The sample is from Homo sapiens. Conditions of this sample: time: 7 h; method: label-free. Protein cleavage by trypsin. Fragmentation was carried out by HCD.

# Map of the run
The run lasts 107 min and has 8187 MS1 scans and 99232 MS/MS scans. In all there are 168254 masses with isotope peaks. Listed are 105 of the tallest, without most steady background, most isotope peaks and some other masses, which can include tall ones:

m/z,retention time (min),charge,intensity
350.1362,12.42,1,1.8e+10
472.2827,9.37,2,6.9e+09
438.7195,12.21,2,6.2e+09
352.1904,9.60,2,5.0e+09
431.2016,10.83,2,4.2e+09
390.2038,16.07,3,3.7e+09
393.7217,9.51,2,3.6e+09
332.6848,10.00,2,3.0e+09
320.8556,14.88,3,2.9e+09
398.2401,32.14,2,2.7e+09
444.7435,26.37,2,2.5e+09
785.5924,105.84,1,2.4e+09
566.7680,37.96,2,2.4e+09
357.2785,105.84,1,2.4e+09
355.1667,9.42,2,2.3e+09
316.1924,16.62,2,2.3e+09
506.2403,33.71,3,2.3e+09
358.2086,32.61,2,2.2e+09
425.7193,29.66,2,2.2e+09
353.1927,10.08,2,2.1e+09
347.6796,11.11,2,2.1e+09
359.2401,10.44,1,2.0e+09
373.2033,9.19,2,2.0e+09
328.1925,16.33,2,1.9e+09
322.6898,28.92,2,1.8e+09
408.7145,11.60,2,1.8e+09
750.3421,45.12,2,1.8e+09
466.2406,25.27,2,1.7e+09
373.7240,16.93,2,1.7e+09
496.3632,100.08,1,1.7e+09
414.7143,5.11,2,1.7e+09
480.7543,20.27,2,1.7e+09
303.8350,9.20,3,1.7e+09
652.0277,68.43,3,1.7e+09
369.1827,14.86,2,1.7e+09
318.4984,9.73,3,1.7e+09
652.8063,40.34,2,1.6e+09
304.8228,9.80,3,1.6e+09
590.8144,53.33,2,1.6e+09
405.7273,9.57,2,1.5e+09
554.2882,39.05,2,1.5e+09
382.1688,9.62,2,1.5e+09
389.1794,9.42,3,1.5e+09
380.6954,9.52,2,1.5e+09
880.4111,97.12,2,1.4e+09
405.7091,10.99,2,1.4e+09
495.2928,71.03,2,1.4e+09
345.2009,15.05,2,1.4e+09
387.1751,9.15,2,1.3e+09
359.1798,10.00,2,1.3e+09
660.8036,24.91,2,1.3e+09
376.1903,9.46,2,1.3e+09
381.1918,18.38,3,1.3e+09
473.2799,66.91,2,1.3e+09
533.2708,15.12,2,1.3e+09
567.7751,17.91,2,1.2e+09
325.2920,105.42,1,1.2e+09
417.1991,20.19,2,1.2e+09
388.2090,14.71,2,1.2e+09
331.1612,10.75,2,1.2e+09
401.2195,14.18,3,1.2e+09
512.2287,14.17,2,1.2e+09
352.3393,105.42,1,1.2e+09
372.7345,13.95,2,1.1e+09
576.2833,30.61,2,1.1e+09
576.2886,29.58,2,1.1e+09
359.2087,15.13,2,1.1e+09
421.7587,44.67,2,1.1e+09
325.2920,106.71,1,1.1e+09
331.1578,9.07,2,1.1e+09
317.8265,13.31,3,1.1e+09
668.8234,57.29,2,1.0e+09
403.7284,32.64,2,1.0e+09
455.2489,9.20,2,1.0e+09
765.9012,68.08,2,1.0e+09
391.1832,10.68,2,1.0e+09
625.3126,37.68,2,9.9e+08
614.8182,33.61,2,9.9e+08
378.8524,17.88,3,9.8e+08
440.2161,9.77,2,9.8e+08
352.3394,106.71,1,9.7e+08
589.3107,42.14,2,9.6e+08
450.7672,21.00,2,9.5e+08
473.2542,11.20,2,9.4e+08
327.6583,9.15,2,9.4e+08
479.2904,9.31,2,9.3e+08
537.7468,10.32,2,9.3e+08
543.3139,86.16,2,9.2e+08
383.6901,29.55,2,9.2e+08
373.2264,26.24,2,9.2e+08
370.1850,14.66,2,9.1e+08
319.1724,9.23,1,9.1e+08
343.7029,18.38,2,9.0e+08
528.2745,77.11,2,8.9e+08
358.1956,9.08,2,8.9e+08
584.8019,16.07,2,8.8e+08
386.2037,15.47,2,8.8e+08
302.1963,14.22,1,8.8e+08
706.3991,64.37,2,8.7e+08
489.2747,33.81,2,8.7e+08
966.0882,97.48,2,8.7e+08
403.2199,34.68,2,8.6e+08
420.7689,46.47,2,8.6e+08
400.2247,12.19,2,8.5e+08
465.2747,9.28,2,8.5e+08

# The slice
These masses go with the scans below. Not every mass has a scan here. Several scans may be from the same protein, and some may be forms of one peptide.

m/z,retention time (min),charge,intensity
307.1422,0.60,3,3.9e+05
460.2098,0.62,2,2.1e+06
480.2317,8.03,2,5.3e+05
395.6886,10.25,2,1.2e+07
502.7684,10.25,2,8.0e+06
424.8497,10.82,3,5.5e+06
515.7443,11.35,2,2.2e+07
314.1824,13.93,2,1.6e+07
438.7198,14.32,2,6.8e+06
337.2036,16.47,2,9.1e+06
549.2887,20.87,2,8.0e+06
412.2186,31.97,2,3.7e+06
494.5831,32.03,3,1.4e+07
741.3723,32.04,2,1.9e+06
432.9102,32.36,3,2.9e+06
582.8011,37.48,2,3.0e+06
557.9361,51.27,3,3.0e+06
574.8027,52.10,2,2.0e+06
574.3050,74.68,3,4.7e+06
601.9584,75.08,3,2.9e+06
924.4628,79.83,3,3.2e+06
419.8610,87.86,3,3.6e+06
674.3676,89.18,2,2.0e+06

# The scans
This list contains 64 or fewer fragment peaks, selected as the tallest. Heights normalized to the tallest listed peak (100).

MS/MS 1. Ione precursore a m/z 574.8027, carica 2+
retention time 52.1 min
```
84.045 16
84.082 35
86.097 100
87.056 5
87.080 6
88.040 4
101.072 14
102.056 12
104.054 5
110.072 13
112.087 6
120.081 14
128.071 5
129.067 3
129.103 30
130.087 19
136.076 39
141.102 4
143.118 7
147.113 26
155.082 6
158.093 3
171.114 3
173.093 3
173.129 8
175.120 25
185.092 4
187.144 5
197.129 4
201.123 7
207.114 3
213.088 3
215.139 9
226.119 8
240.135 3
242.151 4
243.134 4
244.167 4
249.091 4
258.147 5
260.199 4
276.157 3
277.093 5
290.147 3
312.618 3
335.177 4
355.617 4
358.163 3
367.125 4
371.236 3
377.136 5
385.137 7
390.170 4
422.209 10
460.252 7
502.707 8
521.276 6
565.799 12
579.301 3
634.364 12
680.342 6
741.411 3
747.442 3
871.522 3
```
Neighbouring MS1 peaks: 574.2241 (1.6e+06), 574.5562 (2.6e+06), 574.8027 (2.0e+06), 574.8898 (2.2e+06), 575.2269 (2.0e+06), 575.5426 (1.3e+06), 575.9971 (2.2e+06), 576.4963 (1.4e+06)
Ions assigned: 147.113 is y1 +K | 335.177 is y3 +GM | 422.209 is y4 +S | 521.276 is y5 +V | 634.364 is y6 +L | 747.442 is y7 +I | 129.103 is y1-H2O | 130.087 is y1-NH3 | 385.137 is b4-NH3 | 101.072 is a1 | 158.093 is a2 | 565.799 is parent-H2O²⁺ | 84.045 is immonium Q-NH3 | 84.082 is immonium K-NH3 | 86.097 is immonium L/I | 88.040 is immonium D | 104.054 is immonium M
Putative IDs:
#1 QGDTILVSGMK (very strong, 99%)

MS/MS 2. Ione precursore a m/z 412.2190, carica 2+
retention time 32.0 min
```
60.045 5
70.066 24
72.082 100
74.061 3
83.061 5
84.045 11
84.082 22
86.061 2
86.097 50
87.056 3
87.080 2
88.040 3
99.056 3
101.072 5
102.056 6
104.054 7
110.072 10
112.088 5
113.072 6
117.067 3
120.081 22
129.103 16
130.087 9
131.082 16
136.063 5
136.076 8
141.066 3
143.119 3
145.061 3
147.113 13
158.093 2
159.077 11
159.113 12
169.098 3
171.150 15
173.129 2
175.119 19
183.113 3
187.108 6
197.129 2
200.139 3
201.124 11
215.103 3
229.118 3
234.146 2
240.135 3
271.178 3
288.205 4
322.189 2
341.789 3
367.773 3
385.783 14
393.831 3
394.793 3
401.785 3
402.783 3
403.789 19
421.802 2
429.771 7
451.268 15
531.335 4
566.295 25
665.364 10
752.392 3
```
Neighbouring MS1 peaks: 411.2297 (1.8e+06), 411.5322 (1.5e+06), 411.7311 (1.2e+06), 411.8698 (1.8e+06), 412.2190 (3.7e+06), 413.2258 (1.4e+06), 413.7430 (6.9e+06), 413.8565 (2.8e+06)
Ions assigned: 175.119 is y1 +R | 288.205 is y2 +I | 451.268 is y3 +Y | 566.295 is y4 +D | 665.364 is y5 +V | 752.392 is y6 +S | 159.077 is b2 +AS | 158.093 is y1-NH3 | 271.178 is y2-NH3 | 141.066 is b2-H2O | 240.135 is b3-H2O | 131.082 is a2 | 159.113 is SV-CO internal | 169.098 is SV-H2O internal | 187.108 is SV internal | 215.103 is VD internal | 60.045 is immonium S | 72.082 is immonium V | 86.097 is immonium L/I | 88.040 is immonium D | 112.088 is immonium R-NH3 | 136.076 is immonium Y
Putative IDs:
#1 ASVDYIR (very strong, 99%)

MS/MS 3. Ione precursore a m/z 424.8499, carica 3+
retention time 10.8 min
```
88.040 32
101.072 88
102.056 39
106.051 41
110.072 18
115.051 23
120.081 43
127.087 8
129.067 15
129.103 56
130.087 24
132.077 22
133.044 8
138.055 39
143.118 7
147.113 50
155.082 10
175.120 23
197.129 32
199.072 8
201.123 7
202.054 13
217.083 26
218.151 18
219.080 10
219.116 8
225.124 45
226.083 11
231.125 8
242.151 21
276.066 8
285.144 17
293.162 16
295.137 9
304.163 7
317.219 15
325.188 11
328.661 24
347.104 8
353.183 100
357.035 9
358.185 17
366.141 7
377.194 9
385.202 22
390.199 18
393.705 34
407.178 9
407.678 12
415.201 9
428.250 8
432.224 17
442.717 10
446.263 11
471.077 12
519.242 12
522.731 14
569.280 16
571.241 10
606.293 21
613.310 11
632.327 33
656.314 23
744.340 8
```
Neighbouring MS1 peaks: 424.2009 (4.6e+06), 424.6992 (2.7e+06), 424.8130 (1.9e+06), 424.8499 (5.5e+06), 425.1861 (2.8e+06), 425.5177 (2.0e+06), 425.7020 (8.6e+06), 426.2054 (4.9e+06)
Ions assigned: 175.120 is y1 +R | 304.163 is y2 +E | 432.224 is y3 +Q | 569.280 is y4 +H | 285.144 is y4²⁺ | 656.314 is y5 +S | 328.661 is y5²⁺ | 385.202 is y6²⁺ +L | 442.717 is y7²⁺ +D | 522.731 is y8²⁺ +C[+57.0215] | 115.051 is b2 +GG | 571.241 is y9-NH3²⁺ | 88.040 is immonium D | 101.072 is immonium Q | 102.056 is immonium E | 110.072 is immonium H | 133.044 is immonium C(cam)
Putative IDs:
#1 GGNC[+57.0215]DLSHQER (very strong, 99%)

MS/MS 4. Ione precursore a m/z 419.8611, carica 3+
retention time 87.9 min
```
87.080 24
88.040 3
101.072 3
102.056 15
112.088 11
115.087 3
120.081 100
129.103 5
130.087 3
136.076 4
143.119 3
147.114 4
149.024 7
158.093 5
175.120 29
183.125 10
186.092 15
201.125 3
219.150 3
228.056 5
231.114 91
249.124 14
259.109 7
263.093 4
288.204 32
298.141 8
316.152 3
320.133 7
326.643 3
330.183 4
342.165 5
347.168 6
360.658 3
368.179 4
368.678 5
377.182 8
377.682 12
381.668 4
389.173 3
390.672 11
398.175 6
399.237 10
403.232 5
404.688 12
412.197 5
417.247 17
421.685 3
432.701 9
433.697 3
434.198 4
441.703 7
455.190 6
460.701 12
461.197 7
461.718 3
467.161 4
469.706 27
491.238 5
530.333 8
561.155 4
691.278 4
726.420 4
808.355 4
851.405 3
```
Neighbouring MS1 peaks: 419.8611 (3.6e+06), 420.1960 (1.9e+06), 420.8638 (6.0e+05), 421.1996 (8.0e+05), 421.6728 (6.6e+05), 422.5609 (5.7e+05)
Ions assigned: 175.120 is y1 +R | 288.204 is y2 +L | 417.247 is y3 +E | 530.333 is y4 +L | 441.703 is y7²⁺ +E[+52.9115]AV | 491.238 is y8²⁺ +V | 158.093 is y1-NH3 | 399.237 is y3-H2O | 432.701 is y7-H2O²⁺ | 259.109 is b2-H2O | 102.056 is a1 | 249.124 is a2 | 112.088 is immonium R-NH3 | 120.081 is immonium F
Putative IDs:
#1 EFVEAVLELR + an iron(III) ion in place of three protons (+52.911 Da) (site open) (strong, 90%)

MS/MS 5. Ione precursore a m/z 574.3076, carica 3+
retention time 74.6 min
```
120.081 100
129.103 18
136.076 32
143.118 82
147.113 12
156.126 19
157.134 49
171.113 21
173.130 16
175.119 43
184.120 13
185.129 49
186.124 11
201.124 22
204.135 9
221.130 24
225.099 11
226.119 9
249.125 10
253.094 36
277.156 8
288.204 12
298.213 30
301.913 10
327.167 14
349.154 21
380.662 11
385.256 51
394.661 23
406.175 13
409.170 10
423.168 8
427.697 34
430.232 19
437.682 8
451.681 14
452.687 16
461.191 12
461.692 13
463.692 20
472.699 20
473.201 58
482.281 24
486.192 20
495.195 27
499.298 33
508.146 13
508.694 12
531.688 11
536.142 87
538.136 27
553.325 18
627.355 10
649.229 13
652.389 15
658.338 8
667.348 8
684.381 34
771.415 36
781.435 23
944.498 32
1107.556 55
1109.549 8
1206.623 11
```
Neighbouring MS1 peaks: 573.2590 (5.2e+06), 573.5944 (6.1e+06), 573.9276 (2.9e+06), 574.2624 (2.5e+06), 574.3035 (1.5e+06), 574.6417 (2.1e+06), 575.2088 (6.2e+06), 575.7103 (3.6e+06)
Ions assigned: 175.119 is y1 +R | 288.204 is y2 +L | 482.281 is y4 +GH | 553.325 is y5 +A | 652.389 is y6 +V | 781.435 is y7 +E | 944.498 is y8 +Y | 1107.556 is y9 +Y | 1206.623 is y10 +V | 171.113 is b2 +AV | 143.118 is a2 | 136.076 is immonium Y
Putative IDs:
#1 AVGSVTVYYEVAGHLR (very strong, 99%)

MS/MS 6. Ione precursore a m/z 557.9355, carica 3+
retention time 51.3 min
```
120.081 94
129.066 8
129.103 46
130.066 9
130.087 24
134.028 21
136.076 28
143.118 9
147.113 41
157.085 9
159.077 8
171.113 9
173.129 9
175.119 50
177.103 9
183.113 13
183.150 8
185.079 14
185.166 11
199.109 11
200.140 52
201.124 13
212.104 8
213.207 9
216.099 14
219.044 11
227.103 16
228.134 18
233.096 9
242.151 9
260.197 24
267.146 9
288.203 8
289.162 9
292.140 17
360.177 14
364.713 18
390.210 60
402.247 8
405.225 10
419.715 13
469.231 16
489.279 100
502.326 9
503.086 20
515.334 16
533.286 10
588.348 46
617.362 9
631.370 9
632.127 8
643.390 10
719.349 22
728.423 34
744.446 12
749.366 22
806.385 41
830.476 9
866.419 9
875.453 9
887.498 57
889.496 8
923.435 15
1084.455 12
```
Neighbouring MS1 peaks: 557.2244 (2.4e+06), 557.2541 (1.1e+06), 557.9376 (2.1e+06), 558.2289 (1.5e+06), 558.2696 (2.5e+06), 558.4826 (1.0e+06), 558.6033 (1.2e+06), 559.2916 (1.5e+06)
Ions assigned: none made
Putative IDs: no peptide assigned

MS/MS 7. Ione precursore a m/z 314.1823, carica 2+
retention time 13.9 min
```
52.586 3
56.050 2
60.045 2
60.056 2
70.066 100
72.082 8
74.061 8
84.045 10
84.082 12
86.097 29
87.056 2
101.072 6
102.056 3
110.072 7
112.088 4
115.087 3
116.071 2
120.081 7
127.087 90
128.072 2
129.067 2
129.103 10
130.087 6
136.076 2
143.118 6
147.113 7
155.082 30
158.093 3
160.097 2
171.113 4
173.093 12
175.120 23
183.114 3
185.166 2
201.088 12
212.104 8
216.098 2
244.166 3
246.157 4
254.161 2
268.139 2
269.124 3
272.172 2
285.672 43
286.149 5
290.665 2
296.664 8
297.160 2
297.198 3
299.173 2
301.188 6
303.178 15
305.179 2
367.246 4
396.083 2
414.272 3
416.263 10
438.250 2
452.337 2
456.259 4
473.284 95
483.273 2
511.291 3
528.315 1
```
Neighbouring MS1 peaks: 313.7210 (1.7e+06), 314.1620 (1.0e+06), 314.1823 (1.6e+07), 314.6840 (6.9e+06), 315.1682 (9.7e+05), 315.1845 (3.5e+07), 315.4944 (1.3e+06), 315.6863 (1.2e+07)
Ions assigned: 175.120 is y1 +R | 246.157 is y2 +A | 303.178 is y3 +G | 416.263 is y4 +L | 473.284 is y5 +G | 285.672 is y6²⁺ +P | 155.082 is b2 +GP | 212.104 is b3 +G | 158.093 is y1-NH3 | 286.149 is y3-NH3 | 456.259 is y5-NH3 | 127.087 is a2 | 305.179 is parent-H2O²⁺ | 101.072 is GA-CO internal | 129.067 is GA internal | 143.118 is GL-CO internal | 171.113 is GL internal | 299.173 is GLGA internal | 70.066 is immonium P | 86.097 is immonium L/I | 112.088 is immonium R-NH3
Putative IDs:
#1 GPGLGAR (very strong, 98%)

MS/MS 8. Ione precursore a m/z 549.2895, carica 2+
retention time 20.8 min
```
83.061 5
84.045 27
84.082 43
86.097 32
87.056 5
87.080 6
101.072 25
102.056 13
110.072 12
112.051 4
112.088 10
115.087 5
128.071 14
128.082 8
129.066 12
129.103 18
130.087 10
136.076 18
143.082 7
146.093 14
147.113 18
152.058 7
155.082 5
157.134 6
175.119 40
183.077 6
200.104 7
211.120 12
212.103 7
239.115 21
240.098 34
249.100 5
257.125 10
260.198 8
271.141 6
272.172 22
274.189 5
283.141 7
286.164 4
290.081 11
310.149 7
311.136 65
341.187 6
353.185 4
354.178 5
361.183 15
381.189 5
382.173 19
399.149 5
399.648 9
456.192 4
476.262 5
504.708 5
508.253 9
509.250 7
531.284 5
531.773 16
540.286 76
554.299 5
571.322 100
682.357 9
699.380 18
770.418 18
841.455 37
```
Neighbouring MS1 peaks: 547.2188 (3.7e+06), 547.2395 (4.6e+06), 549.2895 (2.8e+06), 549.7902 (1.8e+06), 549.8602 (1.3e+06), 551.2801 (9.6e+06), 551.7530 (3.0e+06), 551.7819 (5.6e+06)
Ions assigned: 175.119 is y1 +R | 361.183 is y3 +GE | 571.322 is y5 +PL | 286.164 is y5²⁺ | 699.380 is y6 +Q | 770.418 is y7 +A | 841.455 is y8 +A | 257.125 is b2 +QQ | 554.299 is y5-NH3 | 682.357 is y6-NH3 | 341.187 is y6-H2O²⁺ | 239.115 is b2-H2O | 240.098 is b2-NH3 | 310.149 is b3-H2O | 311.136 is b3-NH3 | 381.189 is b4-H2O | 382.173 is b4-NH3 | 509.250 is b5-H2O | 101.072 is a1 | 540.286 is parent-H2O²⁺ | 115.087 is AA-CO internal | 143.082 is AA internal | 200.104 is QA internal | 271.141 is QAA internal | 84.045 is immonium E-H2O | 86.097 is immonium L/I | 102.056 is immonium E | 112.088 is immonium R-NH3
Putative IDs:
#1 QQAAQPLGER (very strong, 99%)

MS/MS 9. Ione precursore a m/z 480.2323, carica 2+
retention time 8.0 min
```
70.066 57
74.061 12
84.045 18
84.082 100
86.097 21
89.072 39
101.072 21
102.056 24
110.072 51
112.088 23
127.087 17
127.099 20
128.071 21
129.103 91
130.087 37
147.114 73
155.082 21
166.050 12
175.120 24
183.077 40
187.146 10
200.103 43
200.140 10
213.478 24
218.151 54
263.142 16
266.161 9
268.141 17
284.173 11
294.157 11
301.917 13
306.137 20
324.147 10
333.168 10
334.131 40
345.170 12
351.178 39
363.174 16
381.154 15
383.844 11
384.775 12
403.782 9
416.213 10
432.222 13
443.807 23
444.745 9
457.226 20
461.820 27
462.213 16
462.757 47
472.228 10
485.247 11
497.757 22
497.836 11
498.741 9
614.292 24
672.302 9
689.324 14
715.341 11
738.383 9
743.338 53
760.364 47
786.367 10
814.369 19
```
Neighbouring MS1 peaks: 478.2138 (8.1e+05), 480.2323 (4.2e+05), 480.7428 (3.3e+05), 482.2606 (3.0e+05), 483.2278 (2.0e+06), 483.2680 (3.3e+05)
Ions assigned: 175.120 is y1 +R | 432.222 is y3 +QE | 689.324 is y5 +QE | 345.170 is y5²⁺ | 760.364 is y6 +A | 200.103 is b2 +AQ | 672.302 is y5-NH3 | 743.338 is y6-NH3 | 183.077 is b2-NH3 | 84.045 is immonium E-H2O | 101.072 is immonium Q | 102.056 is immonium E | 112.088 is immonium R-NH3
Putative IDs:
#1 AQAQEQER (strong, 95%)

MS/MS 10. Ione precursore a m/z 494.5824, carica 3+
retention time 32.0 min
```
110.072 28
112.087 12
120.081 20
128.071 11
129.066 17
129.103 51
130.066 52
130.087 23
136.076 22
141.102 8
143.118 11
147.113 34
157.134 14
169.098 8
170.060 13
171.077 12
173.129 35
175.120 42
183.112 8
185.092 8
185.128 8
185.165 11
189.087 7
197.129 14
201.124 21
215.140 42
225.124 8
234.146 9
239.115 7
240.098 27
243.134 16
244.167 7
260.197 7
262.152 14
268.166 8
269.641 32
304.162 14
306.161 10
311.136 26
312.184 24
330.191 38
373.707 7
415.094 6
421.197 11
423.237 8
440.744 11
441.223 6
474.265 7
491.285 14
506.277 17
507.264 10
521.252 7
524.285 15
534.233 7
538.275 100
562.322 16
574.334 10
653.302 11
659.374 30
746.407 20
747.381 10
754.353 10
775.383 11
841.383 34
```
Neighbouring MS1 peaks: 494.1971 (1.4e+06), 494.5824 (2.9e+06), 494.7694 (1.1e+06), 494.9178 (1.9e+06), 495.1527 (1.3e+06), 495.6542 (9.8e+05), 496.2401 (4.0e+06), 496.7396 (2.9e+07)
Ions assigned: 175.120 is y1 +R | 312.184 is y2 +H | 441.223 is y3 +E | 538.275 is y4 +P | 269.641 is y4²⁺ | 653.302 is y5 +D | 754.353 is y6 +T | 841.383 is y7 +S | 421.197 is y7²⁺ | 521.252 is y9²⁺ +TV | 239.115 is b2-H2O | 240.098 is b2-NH3 | 311.136 is b3-NH3 | 423.237 is b4-H2O | 524.285 is b5-H2O | 110.072 is immonium H | 112.087 is immonium R-NH3
Putative IDs:
#1 QQALTVSTDPEHR (very strong, 99%)

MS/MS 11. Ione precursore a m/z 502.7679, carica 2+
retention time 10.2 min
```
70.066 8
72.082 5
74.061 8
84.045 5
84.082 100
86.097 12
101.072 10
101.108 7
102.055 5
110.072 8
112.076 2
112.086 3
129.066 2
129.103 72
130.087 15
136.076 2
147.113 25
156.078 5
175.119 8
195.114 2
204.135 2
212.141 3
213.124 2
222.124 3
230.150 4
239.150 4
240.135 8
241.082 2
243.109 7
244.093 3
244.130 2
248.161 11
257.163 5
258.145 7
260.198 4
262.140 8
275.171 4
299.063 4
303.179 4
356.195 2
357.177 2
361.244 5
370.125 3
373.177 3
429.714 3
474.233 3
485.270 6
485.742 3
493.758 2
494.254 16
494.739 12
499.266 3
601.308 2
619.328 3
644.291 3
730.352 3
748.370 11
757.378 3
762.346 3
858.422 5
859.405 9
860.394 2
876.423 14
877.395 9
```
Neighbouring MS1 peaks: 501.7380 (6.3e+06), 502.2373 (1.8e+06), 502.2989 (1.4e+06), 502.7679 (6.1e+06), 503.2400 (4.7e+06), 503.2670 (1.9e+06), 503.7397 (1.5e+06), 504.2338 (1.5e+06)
Ions assigned: 147.113 is y1 +K | 248.161 is y2 +T | 361.244 is y3 +L | 619.328 is y5 +EE | 748.370 is y6 +E | 876.423 is y7 +Q | 257.163 is b2 +KQ | 644.291 is b5 +EEE | 757.378 is b6 +L | 858.422 is b7 +T | 429.714 is b7²⁺ | 129.103 is y1-H2O | 130.087 is y1-NH3 | 230.150 is y2-H2O | 601.308 is y5-H2O | 730.352 is y6-H2O | 859.405 is y7-NH3 | 239.150 is b2-H2O | 240.135 is b2-NH3 | 101.108 is a1 | 493.758 is parent-H2O²⁺ | 494.254 is parent-NH3²⁺ | 74.061 is immonium T | 84.045 is immonium E-H2O | 84.082 is immonium K-NH3 | 86.097 is immonium L/I | 101.072 is immonium Q | 102.055 is immonium E
Putative IDs:
#1 KQEEELTK (very strong, 99%)

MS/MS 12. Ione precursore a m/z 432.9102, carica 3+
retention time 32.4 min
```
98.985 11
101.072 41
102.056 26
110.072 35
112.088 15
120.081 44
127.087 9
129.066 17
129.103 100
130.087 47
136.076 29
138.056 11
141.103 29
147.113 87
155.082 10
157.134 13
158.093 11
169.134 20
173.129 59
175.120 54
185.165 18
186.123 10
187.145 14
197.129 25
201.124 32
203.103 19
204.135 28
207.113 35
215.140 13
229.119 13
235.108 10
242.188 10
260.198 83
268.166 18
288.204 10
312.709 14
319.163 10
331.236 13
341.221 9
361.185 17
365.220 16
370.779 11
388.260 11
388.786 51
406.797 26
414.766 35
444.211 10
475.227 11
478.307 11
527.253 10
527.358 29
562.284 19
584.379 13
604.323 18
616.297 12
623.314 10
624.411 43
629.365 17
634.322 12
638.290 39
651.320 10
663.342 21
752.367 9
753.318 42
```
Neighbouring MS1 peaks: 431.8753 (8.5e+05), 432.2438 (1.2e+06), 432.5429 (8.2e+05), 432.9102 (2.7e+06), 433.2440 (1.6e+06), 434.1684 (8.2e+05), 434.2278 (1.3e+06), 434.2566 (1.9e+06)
Ions assigned: 147.113 is y1 +K | 260.198 is y2 +L | 331.236 is y3 +A | 527.358 is y5 +PV | 624.411 is y6 +P | 312.709 is y6²⁺ | 186.123 is b1 +[+57.0215]-K | 444.211 is b3 +EE | 129.103 is y1-H2O | 130.087 is y1-NH3 | 242.188 is y2-H2O | 527.253 is b4-H2O | 752.367 is b6-H2O | 268.166 is PVA internal | 365.220 is PPVA internal | 478.307 is PPVAL internal | 101.072 is immonium Q | 102.056 is immonium E
Putative IDs:
#1 [+57.0215]-KEETQPPVALK (weak, 60%)
#2 K[+57.0215]EETQPPVALK (very weak, 15%)
Too few site-determining ions to place the modification firmly.

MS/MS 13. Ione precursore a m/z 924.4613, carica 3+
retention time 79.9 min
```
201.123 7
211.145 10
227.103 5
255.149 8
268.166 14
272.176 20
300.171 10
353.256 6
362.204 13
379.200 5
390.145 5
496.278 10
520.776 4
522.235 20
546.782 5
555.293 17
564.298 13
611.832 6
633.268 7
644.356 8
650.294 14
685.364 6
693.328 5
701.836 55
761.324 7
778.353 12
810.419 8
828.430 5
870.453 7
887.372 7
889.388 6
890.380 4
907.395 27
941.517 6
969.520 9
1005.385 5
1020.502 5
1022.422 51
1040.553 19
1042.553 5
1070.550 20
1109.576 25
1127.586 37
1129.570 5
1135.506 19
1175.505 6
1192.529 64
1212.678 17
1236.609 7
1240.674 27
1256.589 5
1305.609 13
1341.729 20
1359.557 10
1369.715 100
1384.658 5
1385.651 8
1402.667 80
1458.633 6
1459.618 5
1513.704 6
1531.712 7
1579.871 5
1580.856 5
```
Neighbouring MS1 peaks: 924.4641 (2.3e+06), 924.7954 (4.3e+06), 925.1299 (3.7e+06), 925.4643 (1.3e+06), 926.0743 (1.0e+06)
Ions assigned: 362.204 is y3 +SQK | 522.235 is y4 +C[+57.0215] | 650.294 is y5 +Q | 778.353 is y6 +Q | 907.395 is y7 +E | 1022.422 is y8 +D | 1135.506 is y9 +L | 1192.529 is y10 +G | 1305.609 is y11 +L | 1402.667 is y12 +P | 701.836 is y12²⁺ | 1531.712 is y13 +E | 1236.609 is y22²⁺ | 300.171 is b2 +WL | 644.356 is b5 +STR | 870.453 is b7 +PE | 969.520 is b8 +V | 1040.553 is b9 +A | 520.776 is b9²⁺ | 1127.586 is b10 +S | 564.298 is b10²⁺ | 1240.674 is b11 +I | 1369.715 is b12 +E | 685.364 is b12²⁺ | 633.268 is y5-NH3 | 761.324 is y6-NH3 | 889.388 is y7-H2O | 1175.505 is y10-NH3 | 1384.658 is y12-H2O | 1385.651 is y12-NH3 | 693.328 is y12-NH3²⁺ | 1513.704 is y13-H2O | 1109.576 is b10-H2O | 555.293 is b10-H2O²⁺ | 611.832 is b11-H2O²⁺ | 272.176 is a2 | 941.517 is a8 | 1212.678 is a11 | 201.123 is LS internal | 211.145 is PL internal | 227.103 is PE internal | 268.166 is PLG internal | 496.278 is PLGLD internal
Putative IDs:
#1 WLSTRPEVASIEPLGLDEQQC[+57.0215]SQK (very strong, 98%)

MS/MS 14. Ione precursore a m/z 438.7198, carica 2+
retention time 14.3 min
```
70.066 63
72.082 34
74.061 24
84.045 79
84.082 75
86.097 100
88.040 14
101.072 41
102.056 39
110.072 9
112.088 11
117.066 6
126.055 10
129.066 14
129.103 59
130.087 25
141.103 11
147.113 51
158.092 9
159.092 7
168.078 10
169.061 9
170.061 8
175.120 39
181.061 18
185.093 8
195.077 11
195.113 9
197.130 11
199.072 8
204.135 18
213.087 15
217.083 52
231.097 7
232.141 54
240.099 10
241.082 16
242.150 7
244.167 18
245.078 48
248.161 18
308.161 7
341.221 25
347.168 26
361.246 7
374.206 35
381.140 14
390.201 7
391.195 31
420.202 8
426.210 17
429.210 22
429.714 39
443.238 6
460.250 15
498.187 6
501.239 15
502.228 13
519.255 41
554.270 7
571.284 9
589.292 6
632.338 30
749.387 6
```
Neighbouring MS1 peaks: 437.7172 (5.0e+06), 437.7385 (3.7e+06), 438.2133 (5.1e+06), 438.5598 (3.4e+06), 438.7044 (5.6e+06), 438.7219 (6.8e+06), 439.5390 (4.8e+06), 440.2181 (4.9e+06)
Against scan 11, the neutral mass is about 128.10 Da lighter. Recurring here: scan 11's y1, y2 and y3.
Ions assigned: 147.113 is y1 +K | 248.161 is y2 +T | 361.246 is y3 +L | 129.103 is y1-H2O | 130.087 is y1-NH3 | 240.099 is b2-H2O | 241.082 is b2-NH3 | 498.187 is b4-H2O | 101.072 is a1 | 429.714 is parent-H2O²⁺ | 74.061 is immonium T | 84.045 is immonium E-H2O | 84.082 is immonium K-NH3 | 86.097 is immonium L/I | 102.056 is immonium E
Putative IDs:
#1 QEEELTK (strong, 95%)

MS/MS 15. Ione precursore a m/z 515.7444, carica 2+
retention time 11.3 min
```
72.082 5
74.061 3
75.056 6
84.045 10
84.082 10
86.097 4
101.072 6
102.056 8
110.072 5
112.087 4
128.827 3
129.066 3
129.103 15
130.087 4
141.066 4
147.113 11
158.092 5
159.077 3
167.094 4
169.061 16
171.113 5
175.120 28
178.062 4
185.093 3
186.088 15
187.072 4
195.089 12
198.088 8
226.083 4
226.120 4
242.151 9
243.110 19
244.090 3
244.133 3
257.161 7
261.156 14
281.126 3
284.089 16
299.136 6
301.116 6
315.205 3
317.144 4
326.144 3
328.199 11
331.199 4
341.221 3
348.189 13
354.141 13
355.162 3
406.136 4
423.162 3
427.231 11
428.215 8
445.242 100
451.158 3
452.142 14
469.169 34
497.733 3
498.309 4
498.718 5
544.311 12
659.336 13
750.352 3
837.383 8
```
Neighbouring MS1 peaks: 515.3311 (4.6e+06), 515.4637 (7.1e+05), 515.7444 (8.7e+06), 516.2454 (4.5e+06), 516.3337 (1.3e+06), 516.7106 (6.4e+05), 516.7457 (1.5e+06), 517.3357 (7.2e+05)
Ions assigned: 147.113 is y1 +K | 261.156 is y2 +N | 348.189 is y3 +S | 445.242 is y4 +P | 544.311 is y5 +V | 659.336 is y6 +D | 187.072 is b2 +EG | 244.090 is b3 +G | 129.103 is y1-H2O | 130.087 is y1-NH3 | 244.133 is y2-NH3 | 427.231 is y4-H2O | 428.215 is y4-NH3 | 169.061 is b2-H2O | 226.083 is b3-H2O | 354.141 is b4-H2O | 469.169 is b5-H2O | 102.056 is a1 | 159.077 is a2 | 158.092 is GQ-CO internal | 185.093 is PS internal | 186.088 is GQ internal | 243.110 is GGQ internal | 281.126 is PSN-H2O internal | 299.136 is PSN internal | 301.116 is GQD internal | 72.082 is immonium V | 84.045 is immonium E-H2O | 84.082 is immonium K-NH3 | 101.072 is immonium Q
Putative IDs:
#1 EGGQDVPSNK (very strong, 99%)

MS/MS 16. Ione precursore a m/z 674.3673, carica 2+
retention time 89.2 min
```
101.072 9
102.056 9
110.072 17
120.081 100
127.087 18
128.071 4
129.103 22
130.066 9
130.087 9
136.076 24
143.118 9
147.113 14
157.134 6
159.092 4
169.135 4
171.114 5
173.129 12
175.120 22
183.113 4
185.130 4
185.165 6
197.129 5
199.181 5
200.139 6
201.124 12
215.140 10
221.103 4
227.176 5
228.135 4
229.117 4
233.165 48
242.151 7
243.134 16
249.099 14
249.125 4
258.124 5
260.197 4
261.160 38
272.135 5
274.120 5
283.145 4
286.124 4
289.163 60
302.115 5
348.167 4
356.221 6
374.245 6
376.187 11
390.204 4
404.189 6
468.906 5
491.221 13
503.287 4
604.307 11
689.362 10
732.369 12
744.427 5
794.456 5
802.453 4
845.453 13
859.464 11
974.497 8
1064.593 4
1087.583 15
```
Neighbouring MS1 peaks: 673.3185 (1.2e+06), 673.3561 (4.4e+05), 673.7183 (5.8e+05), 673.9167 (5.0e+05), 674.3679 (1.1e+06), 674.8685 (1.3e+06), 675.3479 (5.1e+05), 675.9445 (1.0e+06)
Ions assigned: 175.120 is y1 +R | 289.163 is y2 +N | 689.362 is y6 | 802.453 is y7 +I | 859.464 is y8 +G | 1087.583 is y10 +DL | 261.160 is b2 +FL | 376.187 is b3 +D | 272.135 is y2-NH3 | 233.165 is a2 | 143.118 is LG-CO internal | 157.134 is IA-CO internal | 171.114 is LG internal | 173.129 is IS-CO internal | 183.113 is IS-H2O internal | 185.130 is IA internal | 201.124 is IS internal | 229.117 is LD internal | 102.056 is immonium E | 120.081 is immonium F
Putative IDs:
#1 FLDLGISIAENR (very strong, 99%)

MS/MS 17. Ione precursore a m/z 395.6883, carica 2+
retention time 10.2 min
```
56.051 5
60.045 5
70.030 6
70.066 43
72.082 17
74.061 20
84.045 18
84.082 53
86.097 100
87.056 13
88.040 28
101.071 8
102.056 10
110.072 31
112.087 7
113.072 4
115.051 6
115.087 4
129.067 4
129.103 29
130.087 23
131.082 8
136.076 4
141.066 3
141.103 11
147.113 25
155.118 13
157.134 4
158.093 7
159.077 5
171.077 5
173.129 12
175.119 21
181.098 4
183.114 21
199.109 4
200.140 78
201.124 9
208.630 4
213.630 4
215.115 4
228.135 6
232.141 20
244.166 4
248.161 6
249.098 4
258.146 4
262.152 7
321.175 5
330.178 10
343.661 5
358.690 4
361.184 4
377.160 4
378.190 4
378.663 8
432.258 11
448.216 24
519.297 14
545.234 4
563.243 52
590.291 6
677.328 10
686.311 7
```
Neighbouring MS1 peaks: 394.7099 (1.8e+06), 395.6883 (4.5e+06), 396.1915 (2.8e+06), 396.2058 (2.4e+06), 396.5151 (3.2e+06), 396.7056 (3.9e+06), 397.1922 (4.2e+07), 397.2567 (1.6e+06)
Ions assigned: 175.119 is y1 +R | 232.141 is y2 +G | 361.184 is y3 +E | 448.216 is y4 +S | 563.243 is y5 +D | 228.135 is b2 +NI | 158.093 is y1-NH3 | 215.115 is y2-NH3 | 545.234 is y5-H2O | 87.056 is a1 | 200.140 is a2 | 60.045 is immonium S | 84.045 is immonium E-H2O | 86.097 is immonium L/I | 88.040 is immonium D | 102.056 is immonium E | 112.087 is immonium R-NH3
Putative IDs:
#1 NIDSEGR (very strong, 98%)

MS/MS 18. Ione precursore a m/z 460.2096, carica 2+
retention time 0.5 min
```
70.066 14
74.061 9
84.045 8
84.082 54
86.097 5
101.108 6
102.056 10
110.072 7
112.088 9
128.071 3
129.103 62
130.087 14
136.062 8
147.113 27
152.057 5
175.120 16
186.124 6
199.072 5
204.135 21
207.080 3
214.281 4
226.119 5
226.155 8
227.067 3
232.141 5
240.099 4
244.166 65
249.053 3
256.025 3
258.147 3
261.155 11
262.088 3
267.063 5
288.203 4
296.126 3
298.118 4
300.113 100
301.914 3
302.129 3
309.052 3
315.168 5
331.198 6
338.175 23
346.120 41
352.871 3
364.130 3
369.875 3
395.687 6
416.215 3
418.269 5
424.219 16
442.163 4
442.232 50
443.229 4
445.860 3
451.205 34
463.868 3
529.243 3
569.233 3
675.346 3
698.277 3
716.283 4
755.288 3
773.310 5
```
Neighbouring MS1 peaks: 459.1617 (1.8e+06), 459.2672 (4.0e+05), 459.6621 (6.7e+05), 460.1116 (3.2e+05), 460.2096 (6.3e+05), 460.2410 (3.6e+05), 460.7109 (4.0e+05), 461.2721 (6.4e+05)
Ions assigned: 147.113 is y1 +K | 204.135 is y2 +G | 675.346 is y6 | 338.175 is y6²⁺ | 395.687 is y7²⁺ +D | 716.283 is b6 | 773.310 is b7 +G | 129.103 is y1-H2O | 130.087 is y1-NH3 | 186.124 is y2-H2O | 315.168 is y3-H2O | 227.067 is b2-H2O | 569.233 is b5-H2O | 698.277 is b6-H2O | 755.288 is b7-H2O | 102.056 is a1 | 451.205 is parent-H2O²⁺ | 84.045 is immonium E-H2O | 84.082 is immonium K-NH3 | 101.108 is immonium K | 112.088 is immonium R-NH3
Putative IDs:
#1 EDGREEGK (strong, 90%)

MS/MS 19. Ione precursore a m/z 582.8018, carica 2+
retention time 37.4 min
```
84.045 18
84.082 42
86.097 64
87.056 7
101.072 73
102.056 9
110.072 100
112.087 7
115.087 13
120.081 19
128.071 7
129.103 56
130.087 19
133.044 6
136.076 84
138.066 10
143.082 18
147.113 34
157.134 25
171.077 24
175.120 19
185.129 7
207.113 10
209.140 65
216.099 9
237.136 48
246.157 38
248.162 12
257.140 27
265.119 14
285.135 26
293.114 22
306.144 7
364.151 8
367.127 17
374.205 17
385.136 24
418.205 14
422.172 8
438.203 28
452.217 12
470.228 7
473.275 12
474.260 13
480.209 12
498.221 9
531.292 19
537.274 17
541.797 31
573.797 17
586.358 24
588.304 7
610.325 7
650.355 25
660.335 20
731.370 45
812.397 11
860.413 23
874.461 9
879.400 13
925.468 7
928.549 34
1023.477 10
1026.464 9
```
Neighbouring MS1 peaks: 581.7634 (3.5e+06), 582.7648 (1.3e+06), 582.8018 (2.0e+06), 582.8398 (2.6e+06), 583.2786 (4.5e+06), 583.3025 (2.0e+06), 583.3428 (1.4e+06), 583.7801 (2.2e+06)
Relative to scan 1, this peptide measures about 16.00 Da heavier. Recurring here: that scan's y1. Shifted by that mass: that scan's y4 to 438.203, y5 to 537.274, y6 to 650.355.
Ions assigned: 147.113 is y1 +K | 438.203 is y4 +SGM[+15.9949] | 537.274 is y5 +V | 650.355 is y6 +L | 129.103 is y1-H2O | 130.087 is y1-NH3 | 374.205 is y4-CH4SO | 473.275 is y5-CH4SO | 586.358 is y6-CH4SO | 385.136 is b4-NH3 | 498.221 is b5-NH3 | 610.325 is b6-H2O | 101.072 is a1 | 573.797 is parent-H2O²⁺ | 84.045 is immonium Q-NH3 | 84.082 is immonium K-NH3 | 86.097 is immonium L/I
Putative IDs:
#1 QGDTILVSGM[+15.9949]K (strong, 90%)
Likely also present: AAYEAELGDAR [z=2] - 143.082 is b2 | 175.120 is y1 | 246.157 is y2 | 306.144 is b3 | 418.205 is y4 | 531.292 is y5 | 660.335 is y6 | 731.370 is y7 | 860.413 is y8 | 1023.477 is y9

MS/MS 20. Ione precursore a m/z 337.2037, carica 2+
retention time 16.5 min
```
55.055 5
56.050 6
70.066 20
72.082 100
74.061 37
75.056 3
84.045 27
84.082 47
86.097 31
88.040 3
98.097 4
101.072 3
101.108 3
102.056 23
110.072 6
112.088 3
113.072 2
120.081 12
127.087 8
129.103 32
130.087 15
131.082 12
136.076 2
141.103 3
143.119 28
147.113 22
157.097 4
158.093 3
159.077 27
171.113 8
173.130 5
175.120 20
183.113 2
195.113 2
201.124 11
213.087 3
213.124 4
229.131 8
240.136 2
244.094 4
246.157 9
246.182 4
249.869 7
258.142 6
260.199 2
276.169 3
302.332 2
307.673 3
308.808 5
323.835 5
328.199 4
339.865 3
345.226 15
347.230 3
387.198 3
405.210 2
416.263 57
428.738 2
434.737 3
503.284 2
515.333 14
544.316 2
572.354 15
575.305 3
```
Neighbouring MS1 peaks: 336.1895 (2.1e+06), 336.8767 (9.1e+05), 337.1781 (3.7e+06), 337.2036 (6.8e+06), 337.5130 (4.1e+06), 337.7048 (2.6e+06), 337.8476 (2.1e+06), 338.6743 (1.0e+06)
Ions assigned: 175.120 is y1 +R | 246.157 is y2 +A | 345.226 is y3 +V | 416.263 is y4 +A | 515.333 is y5 +V | 572.354 is y6 +G | 159.077 is b2 +TG | 258.142 is b3 +V | 158.093 is y1-NH3 | 229.131 is y2-NH3 | 240.136 is b3-H2O | 74.061 is a1 | 131.082 is a2 | 328.199 is parent-H2O²⁺ | 129.103 is GV-CO internal | 143.119 is VA-CO internal | 157.097 is GV internal | 171.113 is VA internal | 72.082 is immonium V | 112.088 is immonium R-NH3
Putative IDs:
#1 TGVAVAR (very strong, 99%)

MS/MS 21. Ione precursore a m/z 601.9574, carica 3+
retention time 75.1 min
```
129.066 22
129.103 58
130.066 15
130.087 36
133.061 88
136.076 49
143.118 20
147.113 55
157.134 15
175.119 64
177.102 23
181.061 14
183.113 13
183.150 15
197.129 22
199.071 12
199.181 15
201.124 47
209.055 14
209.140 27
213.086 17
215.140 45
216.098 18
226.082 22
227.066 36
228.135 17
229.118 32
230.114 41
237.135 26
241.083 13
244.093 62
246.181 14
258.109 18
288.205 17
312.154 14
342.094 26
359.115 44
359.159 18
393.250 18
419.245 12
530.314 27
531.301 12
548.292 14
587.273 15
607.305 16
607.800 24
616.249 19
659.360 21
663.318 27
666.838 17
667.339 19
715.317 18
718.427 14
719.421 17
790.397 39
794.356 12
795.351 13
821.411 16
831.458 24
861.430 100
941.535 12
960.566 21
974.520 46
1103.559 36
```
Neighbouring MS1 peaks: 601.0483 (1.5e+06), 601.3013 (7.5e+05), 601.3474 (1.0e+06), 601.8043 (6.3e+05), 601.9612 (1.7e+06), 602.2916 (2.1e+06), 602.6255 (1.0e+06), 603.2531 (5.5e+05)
Ions assigned: 147.113 is y1 +K | 246.181 is y2 +V | 393.250 is y3 +F | 197.129 is y3²⁺ | 530.314 is y4 +H | 659.360 is y5 +E | 790.397 is y6 +M | 861.430 is y7 +A | 974.520 is y8 +I | 1103.559 is y9 +E | 666.838 is y11²⁺ +TQ | 244.093 is b2 +DQ | 359.115 is b3 +D | 129.103 is y1-H2O | 130.087 is y1-NH3 | 607.305 is y10-H2O²⁺ | 607.800 is y10-NH3²⁺ | 226.082 is b2-H2O | 227.066 is b2-NH3 | 342.094 is b3-NH3 | 216.098 is a2 | 359.159 is TQE internal | 667.339 is y11²⁺ iso1
Putative IDs:
#1 DQDLTQEIAMEHFVK (very strong, 99%)

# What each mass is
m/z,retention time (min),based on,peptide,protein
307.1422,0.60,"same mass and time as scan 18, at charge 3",EDGREEGK,AKAP8L
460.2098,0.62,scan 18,EDGREEGK,AKAP8L
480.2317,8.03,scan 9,AQAQEQER,TFE3
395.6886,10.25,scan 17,NIDSEGR,TBC1D15
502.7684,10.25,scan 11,KQEEELTK,UBXN4
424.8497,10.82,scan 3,GGNC[+57.0215]DLSHQER,DSN1
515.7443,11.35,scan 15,EGGQDVPSNK,TBL1XR1
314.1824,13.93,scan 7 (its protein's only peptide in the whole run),GPGLGAR,ATOSB (rests on one peptide)
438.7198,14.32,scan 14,QEEELTK,UBXN4
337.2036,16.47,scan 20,TGVAVAR,NUP210
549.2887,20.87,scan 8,QQAAQPLGER,PCYT2
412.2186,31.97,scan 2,ASVDYIR,TFE3 (or a close relative)
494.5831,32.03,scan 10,QQALTVSTDPEHR,COPB2
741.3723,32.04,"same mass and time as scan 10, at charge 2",QQALTVSTDPEHR,COPB2
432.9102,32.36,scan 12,[+57.0215]-KEETQPPVALK (uncertain),"SERBP1, if the peptide is right"
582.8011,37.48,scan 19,QGDTILVSGM[+15.9949]K,NUP210
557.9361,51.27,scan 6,not assigned,-
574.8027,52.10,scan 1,QGDTILVSGMK,NUP210
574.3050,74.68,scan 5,AVGSVTVYYEVAGHLR,NUP210
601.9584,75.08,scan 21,DQDLTQEIAMEHFVK,AKAP8L
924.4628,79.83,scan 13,WLSTRPEVASIEPLGLDEQQC[+57.0215]SQK,NUP210
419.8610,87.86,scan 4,"EFVEAVLELR and an iron(III) ion in place of three protons (+52.911 Da), position not fixed by the fragments",MACROH2A1
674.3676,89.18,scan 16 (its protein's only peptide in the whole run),FLDLGISIAENR,RBCK1 (rests on one peptide)

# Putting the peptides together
- Scans 1, 5, 13, 19 and 20: 4 peptides of Nuclear pore membrane glycoprotein 210 (NUP210, Q8TEM1). These scans cover residues 56-79, 202-212 and 1522-1544 of its 1887 residues.
- Scans 2 and 9: 2 peptides of Transcription factor E3 (TFE3, P19532). These scans cover residues 123-130 and 391-397 of its 575 residues. 1 of the peptides could also come from a close relative.
- Scans 11 and 14: 2 peptides of UBX domain-containing protein 4 (UBXN4, Q92575). These scans cover residues 241-248 of its 508 residues.
- Scans 18 and 21: 2 peptides of A-kinase anchor protein 8-like (AKAP8L, Q9ULX6). These scans cover residues 337-344 and 463-477 of its 646 residues.